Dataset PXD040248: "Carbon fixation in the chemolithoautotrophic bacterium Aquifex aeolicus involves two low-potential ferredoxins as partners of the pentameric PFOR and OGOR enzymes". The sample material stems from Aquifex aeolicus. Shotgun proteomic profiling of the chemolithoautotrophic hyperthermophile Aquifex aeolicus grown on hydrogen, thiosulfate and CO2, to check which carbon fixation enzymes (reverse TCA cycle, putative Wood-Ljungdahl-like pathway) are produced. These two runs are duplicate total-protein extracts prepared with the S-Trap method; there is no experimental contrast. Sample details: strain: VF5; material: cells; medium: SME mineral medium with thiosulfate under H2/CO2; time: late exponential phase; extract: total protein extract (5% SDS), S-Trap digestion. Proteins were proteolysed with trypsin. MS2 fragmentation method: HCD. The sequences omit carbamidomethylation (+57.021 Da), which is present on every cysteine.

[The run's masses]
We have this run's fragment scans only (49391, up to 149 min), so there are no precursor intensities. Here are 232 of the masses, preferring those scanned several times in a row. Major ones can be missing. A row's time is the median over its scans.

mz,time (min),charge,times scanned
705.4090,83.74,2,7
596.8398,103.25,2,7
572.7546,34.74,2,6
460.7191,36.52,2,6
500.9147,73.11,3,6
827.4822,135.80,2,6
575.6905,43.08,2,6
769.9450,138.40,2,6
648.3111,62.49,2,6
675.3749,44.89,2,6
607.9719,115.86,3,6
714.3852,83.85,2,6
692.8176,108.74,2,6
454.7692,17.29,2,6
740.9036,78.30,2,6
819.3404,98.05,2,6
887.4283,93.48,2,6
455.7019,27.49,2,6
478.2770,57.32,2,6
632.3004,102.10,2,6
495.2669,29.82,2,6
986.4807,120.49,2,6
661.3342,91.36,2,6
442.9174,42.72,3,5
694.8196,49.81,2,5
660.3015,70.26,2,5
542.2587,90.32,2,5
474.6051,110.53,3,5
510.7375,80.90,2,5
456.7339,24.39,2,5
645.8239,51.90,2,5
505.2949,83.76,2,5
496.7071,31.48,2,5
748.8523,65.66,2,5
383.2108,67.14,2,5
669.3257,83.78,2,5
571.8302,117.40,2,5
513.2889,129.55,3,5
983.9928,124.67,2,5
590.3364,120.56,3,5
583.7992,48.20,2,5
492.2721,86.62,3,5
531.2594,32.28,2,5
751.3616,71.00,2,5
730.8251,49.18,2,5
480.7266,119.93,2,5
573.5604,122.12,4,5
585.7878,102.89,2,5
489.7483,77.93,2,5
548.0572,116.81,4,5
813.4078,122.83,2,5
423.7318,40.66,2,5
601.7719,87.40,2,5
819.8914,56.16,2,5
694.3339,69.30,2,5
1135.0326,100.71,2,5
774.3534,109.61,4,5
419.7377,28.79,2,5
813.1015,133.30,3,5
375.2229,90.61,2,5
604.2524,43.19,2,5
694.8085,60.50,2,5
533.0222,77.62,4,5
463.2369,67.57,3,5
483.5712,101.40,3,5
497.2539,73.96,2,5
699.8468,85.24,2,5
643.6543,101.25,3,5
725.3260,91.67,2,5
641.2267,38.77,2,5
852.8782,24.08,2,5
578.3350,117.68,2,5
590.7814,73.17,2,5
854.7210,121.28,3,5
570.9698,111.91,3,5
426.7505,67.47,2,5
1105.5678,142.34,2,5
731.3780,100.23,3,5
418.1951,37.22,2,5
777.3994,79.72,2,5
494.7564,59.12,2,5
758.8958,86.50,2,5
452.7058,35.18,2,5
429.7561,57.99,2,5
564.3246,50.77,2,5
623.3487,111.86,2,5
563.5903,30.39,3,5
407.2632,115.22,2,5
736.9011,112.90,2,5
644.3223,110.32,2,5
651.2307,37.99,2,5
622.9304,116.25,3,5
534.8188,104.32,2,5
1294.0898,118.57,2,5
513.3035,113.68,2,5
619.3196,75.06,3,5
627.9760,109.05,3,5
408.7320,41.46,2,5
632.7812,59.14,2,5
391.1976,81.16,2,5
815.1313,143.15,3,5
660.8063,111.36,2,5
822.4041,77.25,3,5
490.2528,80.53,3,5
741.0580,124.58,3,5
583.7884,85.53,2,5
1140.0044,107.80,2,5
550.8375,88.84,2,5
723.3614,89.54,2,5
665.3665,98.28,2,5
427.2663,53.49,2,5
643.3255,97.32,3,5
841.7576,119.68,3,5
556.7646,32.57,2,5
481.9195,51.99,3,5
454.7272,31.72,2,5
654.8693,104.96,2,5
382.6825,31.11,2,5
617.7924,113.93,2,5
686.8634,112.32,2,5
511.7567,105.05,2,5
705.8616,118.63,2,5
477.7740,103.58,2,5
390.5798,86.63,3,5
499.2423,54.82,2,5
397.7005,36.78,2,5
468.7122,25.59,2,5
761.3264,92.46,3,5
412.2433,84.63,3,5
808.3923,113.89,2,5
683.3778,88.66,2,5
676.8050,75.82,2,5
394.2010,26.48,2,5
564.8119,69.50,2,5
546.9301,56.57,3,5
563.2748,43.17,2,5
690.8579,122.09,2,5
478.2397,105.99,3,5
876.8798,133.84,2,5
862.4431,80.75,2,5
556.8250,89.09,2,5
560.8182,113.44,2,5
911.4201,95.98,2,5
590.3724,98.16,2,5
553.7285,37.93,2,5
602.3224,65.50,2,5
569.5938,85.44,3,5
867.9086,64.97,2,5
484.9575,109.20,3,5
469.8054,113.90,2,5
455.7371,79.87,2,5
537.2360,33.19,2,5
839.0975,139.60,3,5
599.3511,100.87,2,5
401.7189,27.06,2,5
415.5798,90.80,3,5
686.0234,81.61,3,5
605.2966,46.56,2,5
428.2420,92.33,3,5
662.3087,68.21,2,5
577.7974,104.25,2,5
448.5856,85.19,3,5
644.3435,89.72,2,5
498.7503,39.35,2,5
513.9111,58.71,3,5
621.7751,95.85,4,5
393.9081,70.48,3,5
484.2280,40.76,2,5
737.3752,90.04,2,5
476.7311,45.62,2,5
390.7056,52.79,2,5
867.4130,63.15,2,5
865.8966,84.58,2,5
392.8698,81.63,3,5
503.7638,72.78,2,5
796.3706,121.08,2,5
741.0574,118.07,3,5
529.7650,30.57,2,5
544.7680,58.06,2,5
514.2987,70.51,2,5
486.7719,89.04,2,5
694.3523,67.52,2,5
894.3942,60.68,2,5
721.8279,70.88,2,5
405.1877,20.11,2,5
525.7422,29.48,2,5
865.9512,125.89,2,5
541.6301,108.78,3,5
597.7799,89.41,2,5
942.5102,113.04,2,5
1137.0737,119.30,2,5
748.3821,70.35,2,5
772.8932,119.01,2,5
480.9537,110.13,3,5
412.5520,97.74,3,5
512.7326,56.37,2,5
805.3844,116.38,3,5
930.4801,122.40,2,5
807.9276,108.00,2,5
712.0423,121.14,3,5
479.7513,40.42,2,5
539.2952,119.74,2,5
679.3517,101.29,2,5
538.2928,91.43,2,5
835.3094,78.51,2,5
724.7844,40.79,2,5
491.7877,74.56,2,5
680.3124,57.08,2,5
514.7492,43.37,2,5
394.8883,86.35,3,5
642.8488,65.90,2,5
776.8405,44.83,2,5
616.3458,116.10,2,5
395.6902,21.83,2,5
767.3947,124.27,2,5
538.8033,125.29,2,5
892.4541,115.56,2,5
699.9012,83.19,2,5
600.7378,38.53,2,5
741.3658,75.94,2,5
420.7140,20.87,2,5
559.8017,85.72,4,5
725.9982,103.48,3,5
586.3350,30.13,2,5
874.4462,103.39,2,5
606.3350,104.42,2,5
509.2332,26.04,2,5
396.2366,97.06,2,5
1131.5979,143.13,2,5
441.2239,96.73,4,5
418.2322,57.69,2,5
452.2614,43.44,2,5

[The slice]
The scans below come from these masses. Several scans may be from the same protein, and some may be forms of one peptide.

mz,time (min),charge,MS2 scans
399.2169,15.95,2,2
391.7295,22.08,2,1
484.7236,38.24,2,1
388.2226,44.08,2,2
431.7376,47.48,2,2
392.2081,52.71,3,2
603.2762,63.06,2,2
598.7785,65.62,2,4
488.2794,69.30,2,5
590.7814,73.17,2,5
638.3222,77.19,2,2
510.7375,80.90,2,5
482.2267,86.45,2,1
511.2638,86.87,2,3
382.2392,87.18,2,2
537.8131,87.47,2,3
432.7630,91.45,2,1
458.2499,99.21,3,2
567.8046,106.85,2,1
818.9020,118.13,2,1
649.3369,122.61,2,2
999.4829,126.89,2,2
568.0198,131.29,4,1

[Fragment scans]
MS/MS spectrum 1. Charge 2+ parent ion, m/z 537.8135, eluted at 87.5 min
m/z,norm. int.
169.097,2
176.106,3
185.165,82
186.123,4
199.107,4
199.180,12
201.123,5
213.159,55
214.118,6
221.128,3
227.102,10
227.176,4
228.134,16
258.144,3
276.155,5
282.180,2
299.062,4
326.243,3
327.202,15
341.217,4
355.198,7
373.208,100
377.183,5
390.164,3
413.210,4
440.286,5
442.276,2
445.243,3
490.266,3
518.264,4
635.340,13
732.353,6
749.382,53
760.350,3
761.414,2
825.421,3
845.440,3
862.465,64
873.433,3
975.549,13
What each peak is: [(276.155, "y2"), (373.208, "y3"), (635.340, "y5"), (749.382, "y6"), (862.465, "y7"), (975.549, "y8"), (213.159, "b2"), (326.243, "b3"), (440.286, "b4"), (258.144, "y2-H2O"), (355.198, "y3-H2O"), (518.264, "y4-H2O"), (732.353, "y6-NH3"), (845.440, "y7-NH3"), (185.165, "a2"), (186.123, "int NV-CO"), (199.107, "int PE-CO"), (199.180, "int LI-CO"), (214.118, "int NV"), (227.102, "int PE"), (227.176, "int LI"), (228.134, "int IN"), (327.202, "int INV"), (341.217, "int LIN"), (377.183, "int NVY"), (390.164, "int YPE"), (490.266, "int INVY")]
Sequence: VLINVYPEK, almost certain, 99%

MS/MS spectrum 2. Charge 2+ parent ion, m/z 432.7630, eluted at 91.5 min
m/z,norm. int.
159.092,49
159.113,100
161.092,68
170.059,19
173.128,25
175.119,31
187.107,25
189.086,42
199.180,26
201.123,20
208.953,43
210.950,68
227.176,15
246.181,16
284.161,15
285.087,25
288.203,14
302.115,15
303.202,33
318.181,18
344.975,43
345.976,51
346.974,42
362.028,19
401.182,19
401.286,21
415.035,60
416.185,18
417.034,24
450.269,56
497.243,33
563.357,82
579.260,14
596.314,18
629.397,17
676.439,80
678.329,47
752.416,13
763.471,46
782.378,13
What each peak is: [(246.181, "y2"), (303.202, "y3"), (450.269, "y4"), (563.357, "y5"), (676.439, "y6"), (763.471, "y7"), (189.086, "b2"), (284.161, "b3-H2O"), (161.092, "a2"), (318.181, "int LFG")]
Sequence: TSILFGVK, almost certain, 99%

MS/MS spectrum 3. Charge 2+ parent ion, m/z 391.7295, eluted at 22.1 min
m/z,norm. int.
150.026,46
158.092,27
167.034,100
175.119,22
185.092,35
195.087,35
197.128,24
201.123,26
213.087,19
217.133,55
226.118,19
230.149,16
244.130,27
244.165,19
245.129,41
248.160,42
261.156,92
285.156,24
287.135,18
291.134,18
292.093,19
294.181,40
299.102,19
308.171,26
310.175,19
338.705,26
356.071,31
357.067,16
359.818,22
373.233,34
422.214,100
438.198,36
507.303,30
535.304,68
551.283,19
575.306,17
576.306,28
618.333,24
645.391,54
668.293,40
What each peak is: [(248.160, "y2"), (645.391, "y6"), (195.087, "b2"), (308.171, "b3"), (422.214, "b4"), (230.149, "y2-H2O"), (618.333, "b6-H2O"), (285.156, "int GIN")]
Sequence: HGINLTK, almost certain, 98%

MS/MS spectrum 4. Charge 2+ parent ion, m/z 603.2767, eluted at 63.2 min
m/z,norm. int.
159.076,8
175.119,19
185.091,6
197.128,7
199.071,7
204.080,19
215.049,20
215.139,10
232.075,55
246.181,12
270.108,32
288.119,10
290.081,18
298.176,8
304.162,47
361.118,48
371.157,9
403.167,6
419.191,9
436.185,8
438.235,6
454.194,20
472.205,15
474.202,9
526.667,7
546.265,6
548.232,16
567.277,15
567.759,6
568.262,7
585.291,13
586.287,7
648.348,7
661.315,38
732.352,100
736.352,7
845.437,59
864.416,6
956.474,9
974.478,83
What each peak is: [(175.119, "y1"), (304.162, "y2"), (419.191, "y3"), (548.232, "y4"), (661.315, "y5"), (732.352, "y6"), (845.437, "y7"), (974.478, "y8"), (567.759, "y9^2"), (232.075, "b2"), (361.118, "b3"), (474.202, "b4"), (956.474, "y8-H2O"), (204.080, "a2"), (290.081, "int CE"), (403.167, "int CEI"), (568.262, "y9^2 13C")]
Sequence: ACEIALEDER, almost certain, 99%

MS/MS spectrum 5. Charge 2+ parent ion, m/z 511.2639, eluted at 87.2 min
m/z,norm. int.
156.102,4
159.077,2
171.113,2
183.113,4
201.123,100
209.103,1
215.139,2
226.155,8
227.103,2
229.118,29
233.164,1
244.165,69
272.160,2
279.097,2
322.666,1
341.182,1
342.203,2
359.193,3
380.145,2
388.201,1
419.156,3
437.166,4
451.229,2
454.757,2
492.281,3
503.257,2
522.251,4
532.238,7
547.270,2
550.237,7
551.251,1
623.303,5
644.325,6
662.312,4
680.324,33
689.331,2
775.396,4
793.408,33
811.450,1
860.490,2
What each peak is: [(244.165, "y2"), (359.193, "y3"), (522.251, "y4"), (623.303, "y5"), (680.324, "y6"), (793.408, "y7"), (229.118, "b2"), (342.203, "b3"), (226.155, "y2-H2O"), (341.182, "y3-H2O"), (662.312, "y6-H2O"), (775.396, "y7-H2O"), (388.201, "y7-H2O^2"), (201.123, "a2"), (159.077, "int GT"), (171.113, "int LG"), (272.160, "int LGT"), (279.097, "int YD"), (380.145, "int TYD"), (437.166, "int GTYD")]
Sequence: DILGTYDPK, almost certain, 99%

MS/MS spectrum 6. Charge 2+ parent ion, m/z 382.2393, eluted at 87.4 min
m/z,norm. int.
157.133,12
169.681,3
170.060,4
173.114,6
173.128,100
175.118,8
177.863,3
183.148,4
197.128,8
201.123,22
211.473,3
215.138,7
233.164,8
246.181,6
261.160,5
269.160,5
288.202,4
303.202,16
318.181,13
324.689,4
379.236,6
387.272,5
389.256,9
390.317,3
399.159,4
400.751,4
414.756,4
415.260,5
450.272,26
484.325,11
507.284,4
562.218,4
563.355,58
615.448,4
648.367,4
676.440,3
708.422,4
Relative to scan 2, this peptide measures about 101.05 Da lighter. Shared peaks include that scan's y2, y3, y4, y5 and y6.
What each peak is: [(246.181, "y2"), (303.202, "y3"), (450.272, "y4"), (563.355, "y5"), (676.440, "y6"), (201.123, "b2"), (173.128, "a2"), (233.164, "int LF-CO"), (261.160, "int LF"), (318.181, "int LFG")]
Sequence: SILFGVK, almost certain, 99%

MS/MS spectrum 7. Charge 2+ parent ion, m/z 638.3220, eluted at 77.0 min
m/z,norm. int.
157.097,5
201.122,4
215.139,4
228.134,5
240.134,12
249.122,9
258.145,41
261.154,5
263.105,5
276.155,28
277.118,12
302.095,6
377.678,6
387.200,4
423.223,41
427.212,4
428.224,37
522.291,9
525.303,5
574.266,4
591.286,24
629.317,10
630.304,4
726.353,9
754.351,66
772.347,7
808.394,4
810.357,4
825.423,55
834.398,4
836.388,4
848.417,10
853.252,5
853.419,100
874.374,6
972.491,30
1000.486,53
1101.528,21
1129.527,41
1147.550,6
What each peak is: [(276.155, "y2"), (423.223, "y3"), (522.291, "y4"), (848.417, "y6"), (428.224, "b4"), (591.286, "b5"), (754.351, "b6"), (377.678, "b6^2"), (853.419, "b7"), (427.212, "b7^2"), (1000.486, "b8"), (1129.527, "b9"), (258.145, "y2-H2O"), (1101.528, "y9-H2O"), (574.266, "b5-NH3"), (836.388, "b7-NH3"), (726.353, "a6"), (825.423, "a7"), (972.491, "a8"), (629.317, "precursor-H2O^2"), (157.097, "int VG"), (249.122, "int FE-CO"), (277.118, "int FE")]
Sequence: RVGDYYVFEK, almost certain, 99%

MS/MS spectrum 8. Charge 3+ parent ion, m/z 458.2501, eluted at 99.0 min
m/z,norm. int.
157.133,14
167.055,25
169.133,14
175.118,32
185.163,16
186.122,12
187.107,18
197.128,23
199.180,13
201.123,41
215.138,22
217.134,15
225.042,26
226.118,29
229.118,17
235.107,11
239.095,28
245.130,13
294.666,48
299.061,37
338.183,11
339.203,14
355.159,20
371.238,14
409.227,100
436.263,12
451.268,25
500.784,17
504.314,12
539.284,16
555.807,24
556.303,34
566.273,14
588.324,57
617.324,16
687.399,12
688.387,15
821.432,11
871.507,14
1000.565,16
What each peak is: [(175.118, "y1"), (338.183, "y2"), (451.268, "y3"), (588.324, "y4"), (294.666, "y4^2"), (687.399, "y5"), (871.507, "y7"), (436.263, "y7^2"), (1000.565, "y8"), (500.784, "y8^2"), (409.227, "y10^3"), (245.130, "b2"), (555.807, "y9-H2O^2"), (556.303, "y9-NH3^2"), (217.134, "a2"), (355.159, "int PQE"), (539.284, "int PQEAL")]
Sequence: FPQEALVHIYR, almost certain, 99%

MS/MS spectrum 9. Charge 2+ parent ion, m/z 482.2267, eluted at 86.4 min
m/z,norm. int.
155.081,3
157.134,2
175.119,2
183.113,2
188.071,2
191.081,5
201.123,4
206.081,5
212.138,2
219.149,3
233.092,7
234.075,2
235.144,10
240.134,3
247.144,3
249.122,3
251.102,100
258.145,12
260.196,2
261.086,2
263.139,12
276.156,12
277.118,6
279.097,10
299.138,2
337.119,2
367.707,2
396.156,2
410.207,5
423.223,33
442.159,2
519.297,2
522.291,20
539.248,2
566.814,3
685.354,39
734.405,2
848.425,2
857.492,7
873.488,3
Relative to scan 7, the neutral mass is about 312.19 Da lighter. The peaks in common include scan 7's y2, y3, y4 and y6. Shifted by that mass: that scan's b5 to 279.097 (b2 here), b6 to 442.159 (b3 here).
What each peak is: [(276.156, "y2"), (423.223, "y3"), (522.291, "y4"), (685.354, "y5"), (848.425, "y6"), (279.097, "b2"), (442.159, "b3"), (258.145, "y2-H2O"), (261.086, "b2-H2O"), (251.102, "a2"), (219.149, "int VF-CO"), (235.144, "int YV-CO"), (247.144, "int VF"), (249.122, "int FE-CO"), (263.139, "int YV"), (277.118, "int FE"), (410.207, "int YVF"), (539.248, "int YVFE")]
Sequence: DYYVFEK, almost certain, 99%

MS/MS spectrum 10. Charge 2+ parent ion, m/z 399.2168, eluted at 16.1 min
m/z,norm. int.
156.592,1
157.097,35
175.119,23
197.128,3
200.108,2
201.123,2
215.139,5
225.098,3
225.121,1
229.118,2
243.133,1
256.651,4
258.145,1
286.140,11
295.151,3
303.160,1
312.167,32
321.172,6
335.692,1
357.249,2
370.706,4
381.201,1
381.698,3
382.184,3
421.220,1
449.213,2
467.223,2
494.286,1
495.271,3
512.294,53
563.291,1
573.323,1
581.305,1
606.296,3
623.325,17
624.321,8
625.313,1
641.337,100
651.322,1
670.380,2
What each peak is: [(175.119, "y1"), (512.294, "y4"), (256.651, "y4^2"), (641.337, "y5"), (321.172, "y5^2"), (370.706, "y6^2"), (157.097, "b2"), (286.140, "b3"), (295.151, "y2-NH3"), (381.201, "y3-H2O"), (382.184, "y3-NH3"), (494.286, "y4-H2O"), (495.271, "y4-NH3"), (258.145, "a3"), (201.123, "int LS"), (215.139, "int EL-CO"), (225.098, "int SH"), (229.118, "int VE"), (243.133, "int EL"), (467.223, "int ELSH")]
Sequence: GVELSHR, highly likely, 95%

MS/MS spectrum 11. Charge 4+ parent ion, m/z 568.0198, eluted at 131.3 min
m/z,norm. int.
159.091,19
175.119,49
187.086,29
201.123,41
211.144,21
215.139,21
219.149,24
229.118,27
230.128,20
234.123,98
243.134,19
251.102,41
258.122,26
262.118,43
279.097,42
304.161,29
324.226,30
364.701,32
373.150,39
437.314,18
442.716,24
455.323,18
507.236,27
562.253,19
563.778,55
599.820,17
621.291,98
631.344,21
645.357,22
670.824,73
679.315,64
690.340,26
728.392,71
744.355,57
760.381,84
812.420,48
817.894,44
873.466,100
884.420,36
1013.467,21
What each peak is: [(175.119, "y1"), (304.161, "y2"), (690.340, "y5"), (884.420, "y7"), (442.716, "y7^2"), (1013.467, "y8"), (507.236, "y8^2"), (563.778, "y9^2"), (621.291, "y10^2"), (670.824, "y11^2"), (744.355, "y12^2"), (817.894, "y13^2"), (258.122, "b2"), (373.150, "b3"), (230.128, "a2"), (201.123, "int DL-CO"), (215.139, "int LE-CO"), (229.118, "int DL"), (243.134, "int LE"), (251.102, "int DY-CO"), (279.097, "int DY"), (159.091, "imm. W")]
Sequence: AWDYVFFVDLEGHKEEER, almost certain, 99%

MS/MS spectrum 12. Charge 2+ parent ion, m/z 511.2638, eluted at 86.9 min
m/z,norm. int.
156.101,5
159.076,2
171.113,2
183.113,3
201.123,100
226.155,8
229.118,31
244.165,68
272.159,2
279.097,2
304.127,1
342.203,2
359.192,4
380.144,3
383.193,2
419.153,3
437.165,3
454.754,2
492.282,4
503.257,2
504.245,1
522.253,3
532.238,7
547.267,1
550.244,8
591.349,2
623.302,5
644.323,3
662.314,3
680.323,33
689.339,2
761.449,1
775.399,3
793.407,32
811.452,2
The same precursor as scan 5 and at about the same time. The peaks in common include that scan's b2, b3, y2, y3, y4, y5, y6 and y7.
What each peak is: [(244.165, "y2"), (359.192, "y3"), (522.253, "y4"), (623.302, "y5"), (680.323, "y6"), (793.407, "y7"), (229.118, "b2"), (342.203, "b3"), (226.155, "y2-H2O"), (504.245, "y4-H2O"), (662.314, "y6-H2O"), (775.399, "y7-H2O"), (201.123, "a2"), (159.076, "int GT"), (171.113, "int LG"), (272.159, "int LGT"), (279.097, "int YD"), (380.144, "int TYD"), (437.165, "int GTYD")]
Sequence: DILGTYDPK, almost certain, 99%

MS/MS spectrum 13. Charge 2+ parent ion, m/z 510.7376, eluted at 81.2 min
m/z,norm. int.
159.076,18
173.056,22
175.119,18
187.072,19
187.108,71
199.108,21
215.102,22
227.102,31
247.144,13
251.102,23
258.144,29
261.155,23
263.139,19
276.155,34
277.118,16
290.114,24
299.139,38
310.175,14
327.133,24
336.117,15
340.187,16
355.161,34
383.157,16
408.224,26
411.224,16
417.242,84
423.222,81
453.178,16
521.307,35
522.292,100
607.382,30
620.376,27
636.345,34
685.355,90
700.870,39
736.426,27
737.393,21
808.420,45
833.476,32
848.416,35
Relative to scan 9, this peptide measures about 57.02 Da heavier. Recurring here: scan 9's y2, y3, y4, y5 and y6. Moved by the same mass: that scan's b2 to 336.117 (b3 here).
What each peak is: [(276.155, "y2"), (423.222, "y3"), (522.292, "y4"), (685.355, "y5"), (848.416, "y6"), (173.056, "b2"), (336.117, "b3"), (258.144, "y2-H2O")]
Sequence: GDYYVFEK, almost certain, 99%

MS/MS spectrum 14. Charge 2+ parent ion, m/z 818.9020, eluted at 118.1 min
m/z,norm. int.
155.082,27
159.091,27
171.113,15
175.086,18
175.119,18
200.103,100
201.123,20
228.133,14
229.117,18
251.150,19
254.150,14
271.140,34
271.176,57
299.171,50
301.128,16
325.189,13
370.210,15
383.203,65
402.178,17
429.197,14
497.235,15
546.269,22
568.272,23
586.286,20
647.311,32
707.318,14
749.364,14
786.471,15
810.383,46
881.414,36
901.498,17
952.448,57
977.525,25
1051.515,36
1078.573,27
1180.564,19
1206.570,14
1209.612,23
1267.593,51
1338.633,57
What each peak is: [(383.203, "y3"), (546.269, "y4"), (647.311, "y5"), (810.383, "y6"), (881.414, "y7"), (952.448, "y8"), (1051.515, "y9"), (1180.564, "y10"), (1267.593, "y11"), (1338.633, "y12"), (200.103, "b3"), (299.171, "b4"), (370.210, "b5"), (586.286, "b7"), (228.133, "y2-H2O"), (229.117, "y2-NH3"), (568.272, "b7-H2O"), (271.176, "a4"), (171.113, "int AV"), (251.150, "int HL"), (301.128, "int YH"), (402.178, "int TYH")]
Sequence: AGAVASEVAAYTYHLN, almost certain, 99%

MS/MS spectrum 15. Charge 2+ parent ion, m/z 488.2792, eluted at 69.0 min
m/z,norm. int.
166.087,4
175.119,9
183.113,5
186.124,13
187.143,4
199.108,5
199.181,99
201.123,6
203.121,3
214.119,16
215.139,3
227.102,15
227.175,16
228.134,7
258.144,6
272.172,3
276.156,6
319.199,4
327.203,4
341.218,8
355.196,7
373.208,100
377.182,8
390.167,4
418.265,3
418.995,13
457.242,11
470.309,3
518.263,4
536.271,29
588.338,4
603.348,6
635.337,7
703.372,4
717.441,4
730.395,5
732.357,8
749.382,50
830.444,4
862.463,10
Relative to scan 1, the neutral mass is about 99.07 Da lighter. Recurring here: that scan's y2, y3, y5, y6 and y7. Shifted by that mass: scan 1's b3 to 227.175 (b2 here), b4 to 341.218 (b3 here).
What each peak is: [(276.156, "y2"), (373.208, "y3"), (536.271, "y4"), (635.337, "y5"), (749.382, "y6"), (862.463, "y7"), (227.175, "b2"), (341.218, "b3"), (603.348, "b5"), (258.144, "y2-H2O"), (355.196, "y3-H2O"), (518.263, "y4-H2O"), (732.357, "y6-NH3"), (199.181, "a2"), (186.124, "int NV-CO"), (199.108, "int PE-CO"), (214.119, "int NV"), (227.102, "int PE"), (228.134, "int IN"), (327.203, "int INV"), (377.182, "int NVY"), (390.167, "int YPE")]
Sequence: LINVYPEK, almost certain, 99%

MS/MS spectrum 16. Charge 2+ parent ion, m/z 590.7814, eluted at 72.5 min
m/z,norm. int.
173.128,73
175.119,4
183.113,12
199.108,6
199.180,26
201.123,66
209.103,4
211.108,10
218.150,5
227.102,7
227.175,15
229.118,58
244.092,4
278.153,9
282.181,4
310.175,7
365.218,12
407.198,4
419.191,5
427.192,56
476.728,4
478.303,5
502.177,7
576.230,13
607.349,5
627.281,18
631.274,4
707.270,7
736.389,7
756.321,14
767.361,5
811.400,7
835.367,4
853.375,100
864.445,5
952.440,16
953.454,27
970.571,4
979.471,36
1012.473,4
What each peak is: [(278.153, "y2"), (407.198, "y3"), (627.281, "y5"), (756.321, "y6"), (853.375, "y7"), (427.192, "y7^2"), (952.440, "y8"), (476.728, "y8^2"), (229.118, "b2"), (835.367, "y7-H2O"), (211.108, "b2-H2O"), (310.175, "b3-H2O"), (201.123, "a2"), (199.108, "int PE-CO"), (227.102, "int PE"), (576.230, "int PEGYE"), (707.270, "int PEGYEM")]
Sequence: EVVPEGYEMK, almost certain, 99%
Probable second peptide in the scan: TVDQEEIFAK [z=2] - y2 218.150, y3 365.218, y4 478.303, y5 607.349, y6 736.389, y7 864.445, y8 979.471

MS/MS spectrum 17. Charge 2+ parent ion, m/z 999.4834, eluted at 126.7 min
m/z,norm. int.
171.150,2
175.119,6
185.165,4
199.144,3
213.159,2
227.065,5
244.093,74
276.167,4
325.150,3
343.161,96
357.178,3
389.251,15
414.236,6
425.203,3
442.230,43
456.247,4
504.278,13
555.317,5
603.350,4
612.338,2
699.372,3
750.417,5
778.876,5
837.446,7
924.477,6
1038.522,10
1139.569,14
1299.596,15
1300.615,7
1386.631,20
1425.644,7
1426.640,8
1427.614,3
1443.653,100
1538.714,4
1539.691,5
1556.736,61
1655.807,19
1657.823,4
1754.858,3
What each peak is: none
Sequence: not identified

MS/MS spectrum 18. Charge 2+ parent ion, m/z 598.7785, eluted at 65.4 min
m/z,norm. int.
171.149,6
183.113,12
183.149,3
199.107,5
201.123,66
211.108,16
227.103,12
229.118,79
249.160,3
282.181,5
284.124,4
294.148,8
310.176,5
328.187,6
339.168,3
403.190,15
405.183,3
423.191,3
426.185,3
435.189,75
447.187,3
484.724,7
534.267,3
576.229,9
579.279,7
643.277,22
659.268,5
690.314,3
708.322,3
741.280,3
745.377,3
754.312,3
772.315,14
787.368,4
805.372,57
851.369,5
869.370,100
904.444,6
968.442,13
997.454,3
Relative to scan 16, this peptide measures about 15.99 Da heavier. Shared peaks include scan 16's b2. Shifted by that mass: that scan's y2 to 294.148, y3 to 423.191, y5 to 643.277, y6 to 772.315, y7 to 869.370.
What each peak is: [(294.148, "y2"), (423.191, "y3"), (643.277, "y5"), (772.315, "y6"), (869.370, "y7"), (435.189, "y7^2"), (968.442, "y8"), (484.724, "y8^2"), (229.118, "b2"), (328.187, "b3"), (405.183, "y3-H2O"), (579.279, "y5-CH4SO"), (708.322, "y6-CH4SO"), (754.312, "y6-H2O"), (805.372, "y7-CH4SO"), (851.369, "y7-H2O"), (403.190, "y7-CH4SO^2"), (426.185, "y7-H2O^2"), (904.444, "y8-CH4SO"), (211.108, "b2-H2O"), (310.176, "b3-H2O"), (201.123, "a2"), (199.107, "int PE-CO"), (227.103, "int PE"), (284.124, "int PEG"), (447.187, "int PEGY"), (576.229, "int PEGYE")]
Sequence: EVVPEGYEM(ox)K, almost certain, 99%

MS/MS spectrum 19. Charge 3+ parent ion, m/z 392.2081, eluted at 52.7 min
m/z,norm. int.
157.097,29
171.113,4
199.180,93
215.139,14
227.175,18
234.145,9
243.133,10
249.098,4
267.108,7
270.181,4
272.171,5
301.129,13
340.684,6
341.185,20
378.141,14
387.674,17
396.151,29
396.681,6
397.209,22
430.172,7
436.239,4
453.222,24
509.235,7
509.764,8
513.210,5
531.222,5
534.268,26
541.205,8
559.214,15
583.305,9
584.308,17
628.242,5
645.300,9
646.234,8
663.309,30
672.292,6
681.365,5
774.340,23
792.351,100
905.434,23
What each peak is: none
Sequence: no reliable match

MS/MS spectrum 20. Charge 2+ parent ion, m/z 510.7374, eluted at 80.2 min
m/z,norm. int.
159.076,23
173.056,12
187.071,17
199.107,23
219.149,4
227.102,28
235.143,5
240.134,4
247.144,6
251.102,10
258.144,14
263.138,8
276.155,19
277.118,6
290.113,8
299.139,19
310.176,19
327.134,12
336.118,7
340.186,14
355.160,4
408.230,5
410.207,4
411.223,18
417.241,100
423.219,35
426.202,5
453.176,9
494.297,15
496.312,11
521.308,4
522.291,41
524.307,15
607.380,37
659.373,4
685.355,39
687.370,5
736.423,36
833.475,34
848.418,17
Same precursor as scan 13. Recurring here: scan 13's b2, b3, y2, y3, y4, y5 and y6.
What each peak is: [(276.155, "y2"), (423.219, "y3"), (522.291, "y4"), (685.355, "y5"), (848.418, "y6"), (173.056, "b2"), (336.118, "b3"), (258.144, "y2-H2O"), (410.207, "int YVF"), (426.202, "int YYV")]
Sequence: GDYYVFEK, almost certain, 99%

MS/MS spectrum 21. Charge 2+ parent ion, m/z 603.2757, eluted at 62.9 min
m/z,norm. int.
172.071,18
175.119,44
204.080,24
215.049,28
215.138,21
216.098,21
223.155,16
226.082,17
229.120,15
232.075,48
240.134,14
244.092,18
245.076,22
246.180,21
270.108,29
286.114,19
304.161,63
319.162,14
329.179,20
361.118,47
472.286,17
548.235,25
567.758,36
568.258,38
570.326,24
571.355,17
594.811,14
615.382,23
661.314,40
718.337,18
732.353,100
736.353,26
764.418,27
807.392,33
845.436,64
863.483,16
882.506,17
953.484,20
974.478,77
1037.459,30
Same precursor as scan 4 and at about the same time. Recurring here: that scan's y1, y2, y4, y5, y6, y7, y8 and y9^2.
What each peak is: [(175.119, "y1"), (304.161, "y2"), (548.235, "y4"), (661.314, "y5"), (732.353, "y6"), (845.436, "y7"), (974.478, "y8"), (567.758, "y9^2"), (232.075, "b2"), (361.118, "b3"), (204.080, "a2"), (245.076, "int ED"), (568.258, "y9^2 13C")]
Sequence: ACEIALEDER, almost certain, 99%

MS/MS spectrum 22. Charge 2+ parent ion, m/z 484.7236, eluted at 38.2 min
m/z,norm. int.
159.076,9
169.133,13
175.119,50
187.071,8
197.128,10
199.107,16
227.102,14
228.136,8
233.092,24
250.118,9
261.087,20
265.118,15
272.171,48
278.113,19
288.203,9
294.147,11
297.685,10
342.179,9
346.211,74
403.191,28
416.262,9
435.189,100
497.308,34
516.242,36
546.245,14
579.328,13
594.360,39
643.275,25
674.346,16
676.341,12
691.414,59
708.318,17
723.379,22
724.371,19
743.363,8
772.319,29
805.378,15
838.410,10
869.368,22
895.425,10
Relative to scan 18, the neutral mass is about 228.11 Da lighter. The peaks in common include scan 18's y2, y5, y6, y7 and y7^2.
What each peak is: [(294.147, "y2"), (643.275, "y5"), (772.319, "y6"), (869.368, "y7"), (435.189, "y7^2"), (197.128, "b2"), (708.318, "y6-CH4SO"), (805.378, "y7-CH4SO"), (403.191, "y7-CH4SO^2"), (169.133, "a2")]
Sequence: VPEGYEM(ox)K, almost certain, 99%

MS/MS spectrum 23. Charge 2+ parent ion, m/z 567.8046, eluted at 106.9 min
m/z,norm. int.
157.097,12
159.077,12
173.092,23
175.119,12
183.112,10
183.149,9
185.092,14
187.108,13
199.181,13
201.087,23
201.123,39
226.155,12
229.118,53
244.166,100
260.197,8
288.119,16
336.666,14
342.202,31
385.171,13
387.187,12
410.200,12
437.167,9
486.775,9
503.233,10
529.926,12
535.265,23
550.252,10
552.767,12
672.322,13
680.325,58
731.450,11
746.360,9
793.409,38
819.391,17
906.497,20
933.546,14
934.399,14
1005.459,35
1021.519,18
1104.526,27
Compared with scan 5, this peptide measures about 113.08 Da heavier. Recurring here: scan 5's y2, y6 and y7. Moved by the same mass: that scan's b2 to 342.202 (b3 here).
What each peak is: [(244.166, "y2"), (680.325, "y6"), (793.409, "y7"), (906.497, "y8"), (1021.519, "y9"), (229.118, "b2"), (342.202, "b3"), (226.155, "y2-H2O"), (201.123, "a2"), (159.077, "int GT"), (437.167, "int GTYD")]
Sequence: IDILGTYDPK, almost certain, 99%

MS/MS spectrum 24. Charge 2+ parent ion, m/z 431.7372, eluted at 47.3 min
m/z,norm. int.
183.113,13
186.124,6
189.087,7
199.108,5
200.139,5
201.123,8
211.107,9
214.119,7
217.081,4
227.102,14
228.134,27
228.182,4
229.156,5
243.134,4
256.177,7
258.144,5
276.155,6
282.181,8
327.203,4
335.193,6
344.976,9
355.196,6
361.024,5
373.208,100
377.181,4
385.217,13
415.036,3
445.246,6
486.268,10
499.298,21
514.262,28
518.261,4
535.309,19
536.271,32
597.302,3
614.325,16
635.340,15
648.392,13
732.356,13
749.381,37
Compared with scan 15, this peptide measures about 113.08 Da lighter. Recurring here: scan 15's y2, y3, y4, y5 and y6. Shifted by that mass: that scan's b3 to 228.134 (b2 here).
What each peak is: [(276.155, "y2"), (373.208, "y3"), (536.271, "y4"), (635.340, "y5"), (749.381, "y6"), (228.134, "b2"), (327.203, "b3"), (258.144, "y2-H2O"), (355.196, "y3-H2O"), (518.261, "y4-H2O"), (732.356, "y6-NH3"), (211.107, "b2-NH3"), (200.139, "a2"), (186.124, "int NV-CO"), (199.108, "int PE-CO"), (214.119, "int NV"), (227.102, "int PE"), (377.181, "int NVY")]
Sequence: INVYPEK, almost certain, 99%

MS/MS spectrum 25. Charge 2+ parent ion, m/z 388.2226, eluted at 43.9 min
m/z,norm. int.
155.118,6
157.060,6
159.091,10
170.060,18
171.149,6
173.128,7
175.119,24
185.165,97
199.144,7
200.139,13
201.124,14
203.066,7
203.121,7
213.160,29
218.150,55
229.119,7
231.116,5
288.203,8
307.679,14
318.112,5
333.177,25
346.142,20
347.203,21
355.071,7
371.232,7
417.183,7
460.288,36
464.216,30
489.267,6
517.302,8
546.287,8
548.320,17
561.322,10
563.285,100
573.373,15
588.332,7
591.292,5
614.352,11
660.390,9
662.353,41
What each peak is: [(218.150, "y2"), (333.177, "y3"), (464.216, "y4"), (563.285, "y5"), (662.353, "y6"), (213.160, "b2"), (200.139, "y2-H2O"), (201.124, "y2-NH3"), (185.165, "a2"), (171.149, "int VV-CO"), (199.144, "int VV"), (203.121, "int VM-CO"), (231.116, "int VM"), (318.112, "int MDA"), (346.142, "int VMD"), (417.183, "int VMDA")]
Sequence: IVVMDAK, almost certain, 99%

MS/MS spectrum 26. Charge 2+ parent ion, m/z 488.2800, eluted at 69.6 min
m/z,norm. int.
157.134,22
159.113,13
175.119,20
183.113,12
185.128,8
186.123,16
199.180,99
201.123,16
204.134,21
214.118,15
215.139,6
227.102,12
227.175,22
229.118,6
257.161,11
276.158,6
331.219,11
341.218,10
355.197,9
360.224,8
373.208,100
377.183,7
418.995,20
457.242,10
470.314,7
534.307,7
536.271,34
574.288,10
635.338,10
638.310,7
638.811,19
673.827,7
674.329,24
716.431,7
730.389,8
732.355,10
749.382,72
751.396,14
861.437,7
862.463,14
The same precursor as scan 15. Shared peaks include that scan's b2, b3, y2, y3, y4, y5, y6 and y7.
What each peak is: [(276.158, "y2"), (373.208, "y3"), (536.271, "y4"), (635.338, "y5"), (749.382, "y6"), (862.463, "y7"), (227.175, "b2"), (341.218, "b3"), (355.197, "y3-H2O"), (732.355, "y6-NH3"), (199.180, "a2"), (186.123, "int NV-CO"), (214.118, "int NV"), (227.102, "int PE"), (377.183, "int NVY")]
Sequence: LINVYPEK, almost certain, 99%

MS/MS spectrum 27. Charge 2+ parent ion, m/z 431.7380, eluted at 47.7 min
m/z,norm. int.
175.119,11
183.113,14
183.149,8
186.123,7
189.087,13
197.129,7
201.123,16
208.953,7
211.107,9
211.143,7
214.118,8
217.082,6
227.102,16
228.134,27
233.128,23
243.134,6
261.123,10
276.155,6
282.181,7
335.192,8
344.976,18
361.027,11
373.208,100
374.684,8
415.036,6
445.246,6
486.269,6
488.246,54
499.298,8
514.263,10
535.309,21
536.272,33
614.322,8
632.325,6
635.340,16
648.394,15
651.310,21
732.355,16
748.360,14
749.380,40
Same precursor as scan 24 and at about the same time. Shared peaks include scan 24's b2, y2, y3, y4, y5 and y6.
What each peak is: [(276.155, "y2"), (373.208, "y3"), (536.272, "y4"), (635.340, "y5"), (749.380, "y6"), (228.134, "b2"), (732.355, "y6-NH3"), (211.107, "b2-NH3")]
Sequence: INVYPEK, almost certain, 99%

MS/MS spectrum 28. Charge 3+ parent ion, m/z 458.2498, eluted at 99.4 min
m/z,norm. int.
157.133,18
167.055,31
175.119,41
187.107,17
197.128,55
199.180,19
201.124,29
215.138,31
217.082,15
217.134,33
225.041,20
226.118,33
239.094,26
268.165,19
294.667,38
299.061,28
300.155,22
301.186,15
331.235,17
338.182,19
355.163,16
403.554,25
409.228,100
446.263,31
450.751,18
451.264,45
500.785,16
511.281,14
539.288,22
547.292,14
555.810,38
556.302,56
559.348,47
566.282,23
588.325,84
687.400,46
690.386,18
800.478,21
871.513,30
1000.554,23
The same precursor as scan 8 and at about the same time. The peaks in common include scan 8's y3, y4, y4^2, y5, y7, y8, y8^2 and y10^3.
What each peak is: [(175.119, "y1"), (338.182, "y2"), (451.264, "y3"), (588.325, "y4"), (294.667, "y4^2"), (687.400, "y5"), (800.478, "y6"), (871.513, "y7"), (1000.554, "y8"), (500.785, "y8^2"), (409.228, "y10^3"), (555.810, "y9-H2O^2"), (556.302, "y9-NH3^2"), (217.134, "a2"), (226.118, "int PQ"), (355.163, "int PQE")]
Sequence: FPQEALVHIYR, almost certain, 99%

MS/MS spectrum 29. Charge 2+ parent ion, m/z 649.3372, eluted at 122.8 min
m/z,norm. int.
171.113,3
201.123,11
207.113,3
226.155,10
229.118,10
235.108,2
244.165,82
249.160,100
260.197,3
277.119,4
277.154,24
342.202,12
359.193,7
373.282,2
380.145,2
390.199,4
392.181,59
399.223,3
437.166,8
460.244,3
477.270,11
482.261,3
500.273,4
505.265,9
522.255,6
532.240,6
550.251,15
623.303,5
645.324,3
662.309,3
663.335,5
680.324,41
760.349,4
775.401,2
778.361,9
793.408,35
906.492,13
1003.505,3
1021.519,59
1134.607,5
Against scan 23, this peptide measures about 163.07 Da heavier. Recurring here: that scan's y2, y6, y7, y8 and y9. Moved by the same mass: scan 23's b2 to 392.181 (b3 here), b3 to 505.265 (b4 here).
What each peak is: [(244.165, "y2"), (359.193, "y3"), (522.255, "y4"), (623.303, "y5"), (680.324, "y6"), (793.408, "y7"), (906.492, "y8"), (1021.519, "y9"), (1134.607, "y10"), (277.154, "b2"), (392.181, "b3"), (505.265, "b4"), (226.155, "y2-H2O"), (662.309, "y6-H2O"), (775.401, "y7-H2O"), (1003.505, "y9-H2O"), (249.160, "a2"), (477.270, "a4"), (171.113, "int LG"), (201.123, "int ID-CO"), (229.118, "int ID"), (342.202, "int IDI"), (380.145, "int TYD"), (399.223, "int DILG"), (437.166, "int GTYD")]
Sequence: YIDILGTYDPK, almost certain, 99%

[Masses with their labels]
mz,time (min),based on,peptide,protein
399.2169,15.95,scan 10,GVELSHR,rpsP
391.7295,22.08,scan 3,HGINLTK,pheA
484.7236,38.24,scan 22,VPEGYEM(ox)K,rpsP
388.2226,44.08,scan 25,IVVMDAK,rpsP
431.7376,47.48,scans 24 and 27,INVYPEK,rpsP
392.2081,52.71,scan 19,unknown,-
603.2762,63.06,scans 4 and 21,ACEIALEDER,pheA
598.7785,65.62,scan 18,EVVPEGYEM(ox)K,rpsP
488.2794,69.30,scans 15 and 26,LINVYPEK,rpsP
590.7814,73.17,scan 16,EVVPEGYEMK,rpsP
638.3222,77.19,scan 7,RVGDYYVFEK,rpsP
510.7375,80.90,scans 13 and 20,GDYYVFEK,rpsP
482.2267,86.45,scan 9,DYYVFEK,rpsP
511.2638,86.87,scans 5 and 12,DILGTYDPK,rpsP
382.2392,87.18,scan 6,SILFGVK,pheA
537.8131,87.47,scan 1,VLINVYPEK,rpsP
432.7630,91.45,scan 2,TSILFGVK,pheA
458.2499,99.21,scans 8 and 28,FPQEALVHIYR,pheA
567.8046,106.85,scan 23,IDILGTYDPK,rpsP
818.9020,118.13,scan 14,AGAVASEVAAYTYHLN,pheA
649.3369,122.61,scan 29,YIDILGTYDPK,rpsP
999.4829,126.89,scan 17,unknown,-
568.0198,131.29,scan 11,AWDYVFFVDLEGHKEEER,pheA

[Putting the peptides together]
- Scans 1, 5, 7, 9, 10, 12, 13, 15, 16, 18, 20, 22, 23, 24, 25, 26, 27 and 29: 13 peptides of Small ribosomal subunit protein bS16 (rpsP, O66523). These scans cover residues 20-26, 33-43, 46-54, 62-68 and 81-100 of its 112 residues.
- Scans 2, 3, 4, 6, 8, 11, 14, 21 and 28: 7 peptides of Bifunctional chorismate mutase/prephenate dehydratase (pheA, O67085). These scans cover residues 68-78, 221-246, 278-285, 301-307 and 317-334 of its 362 residues.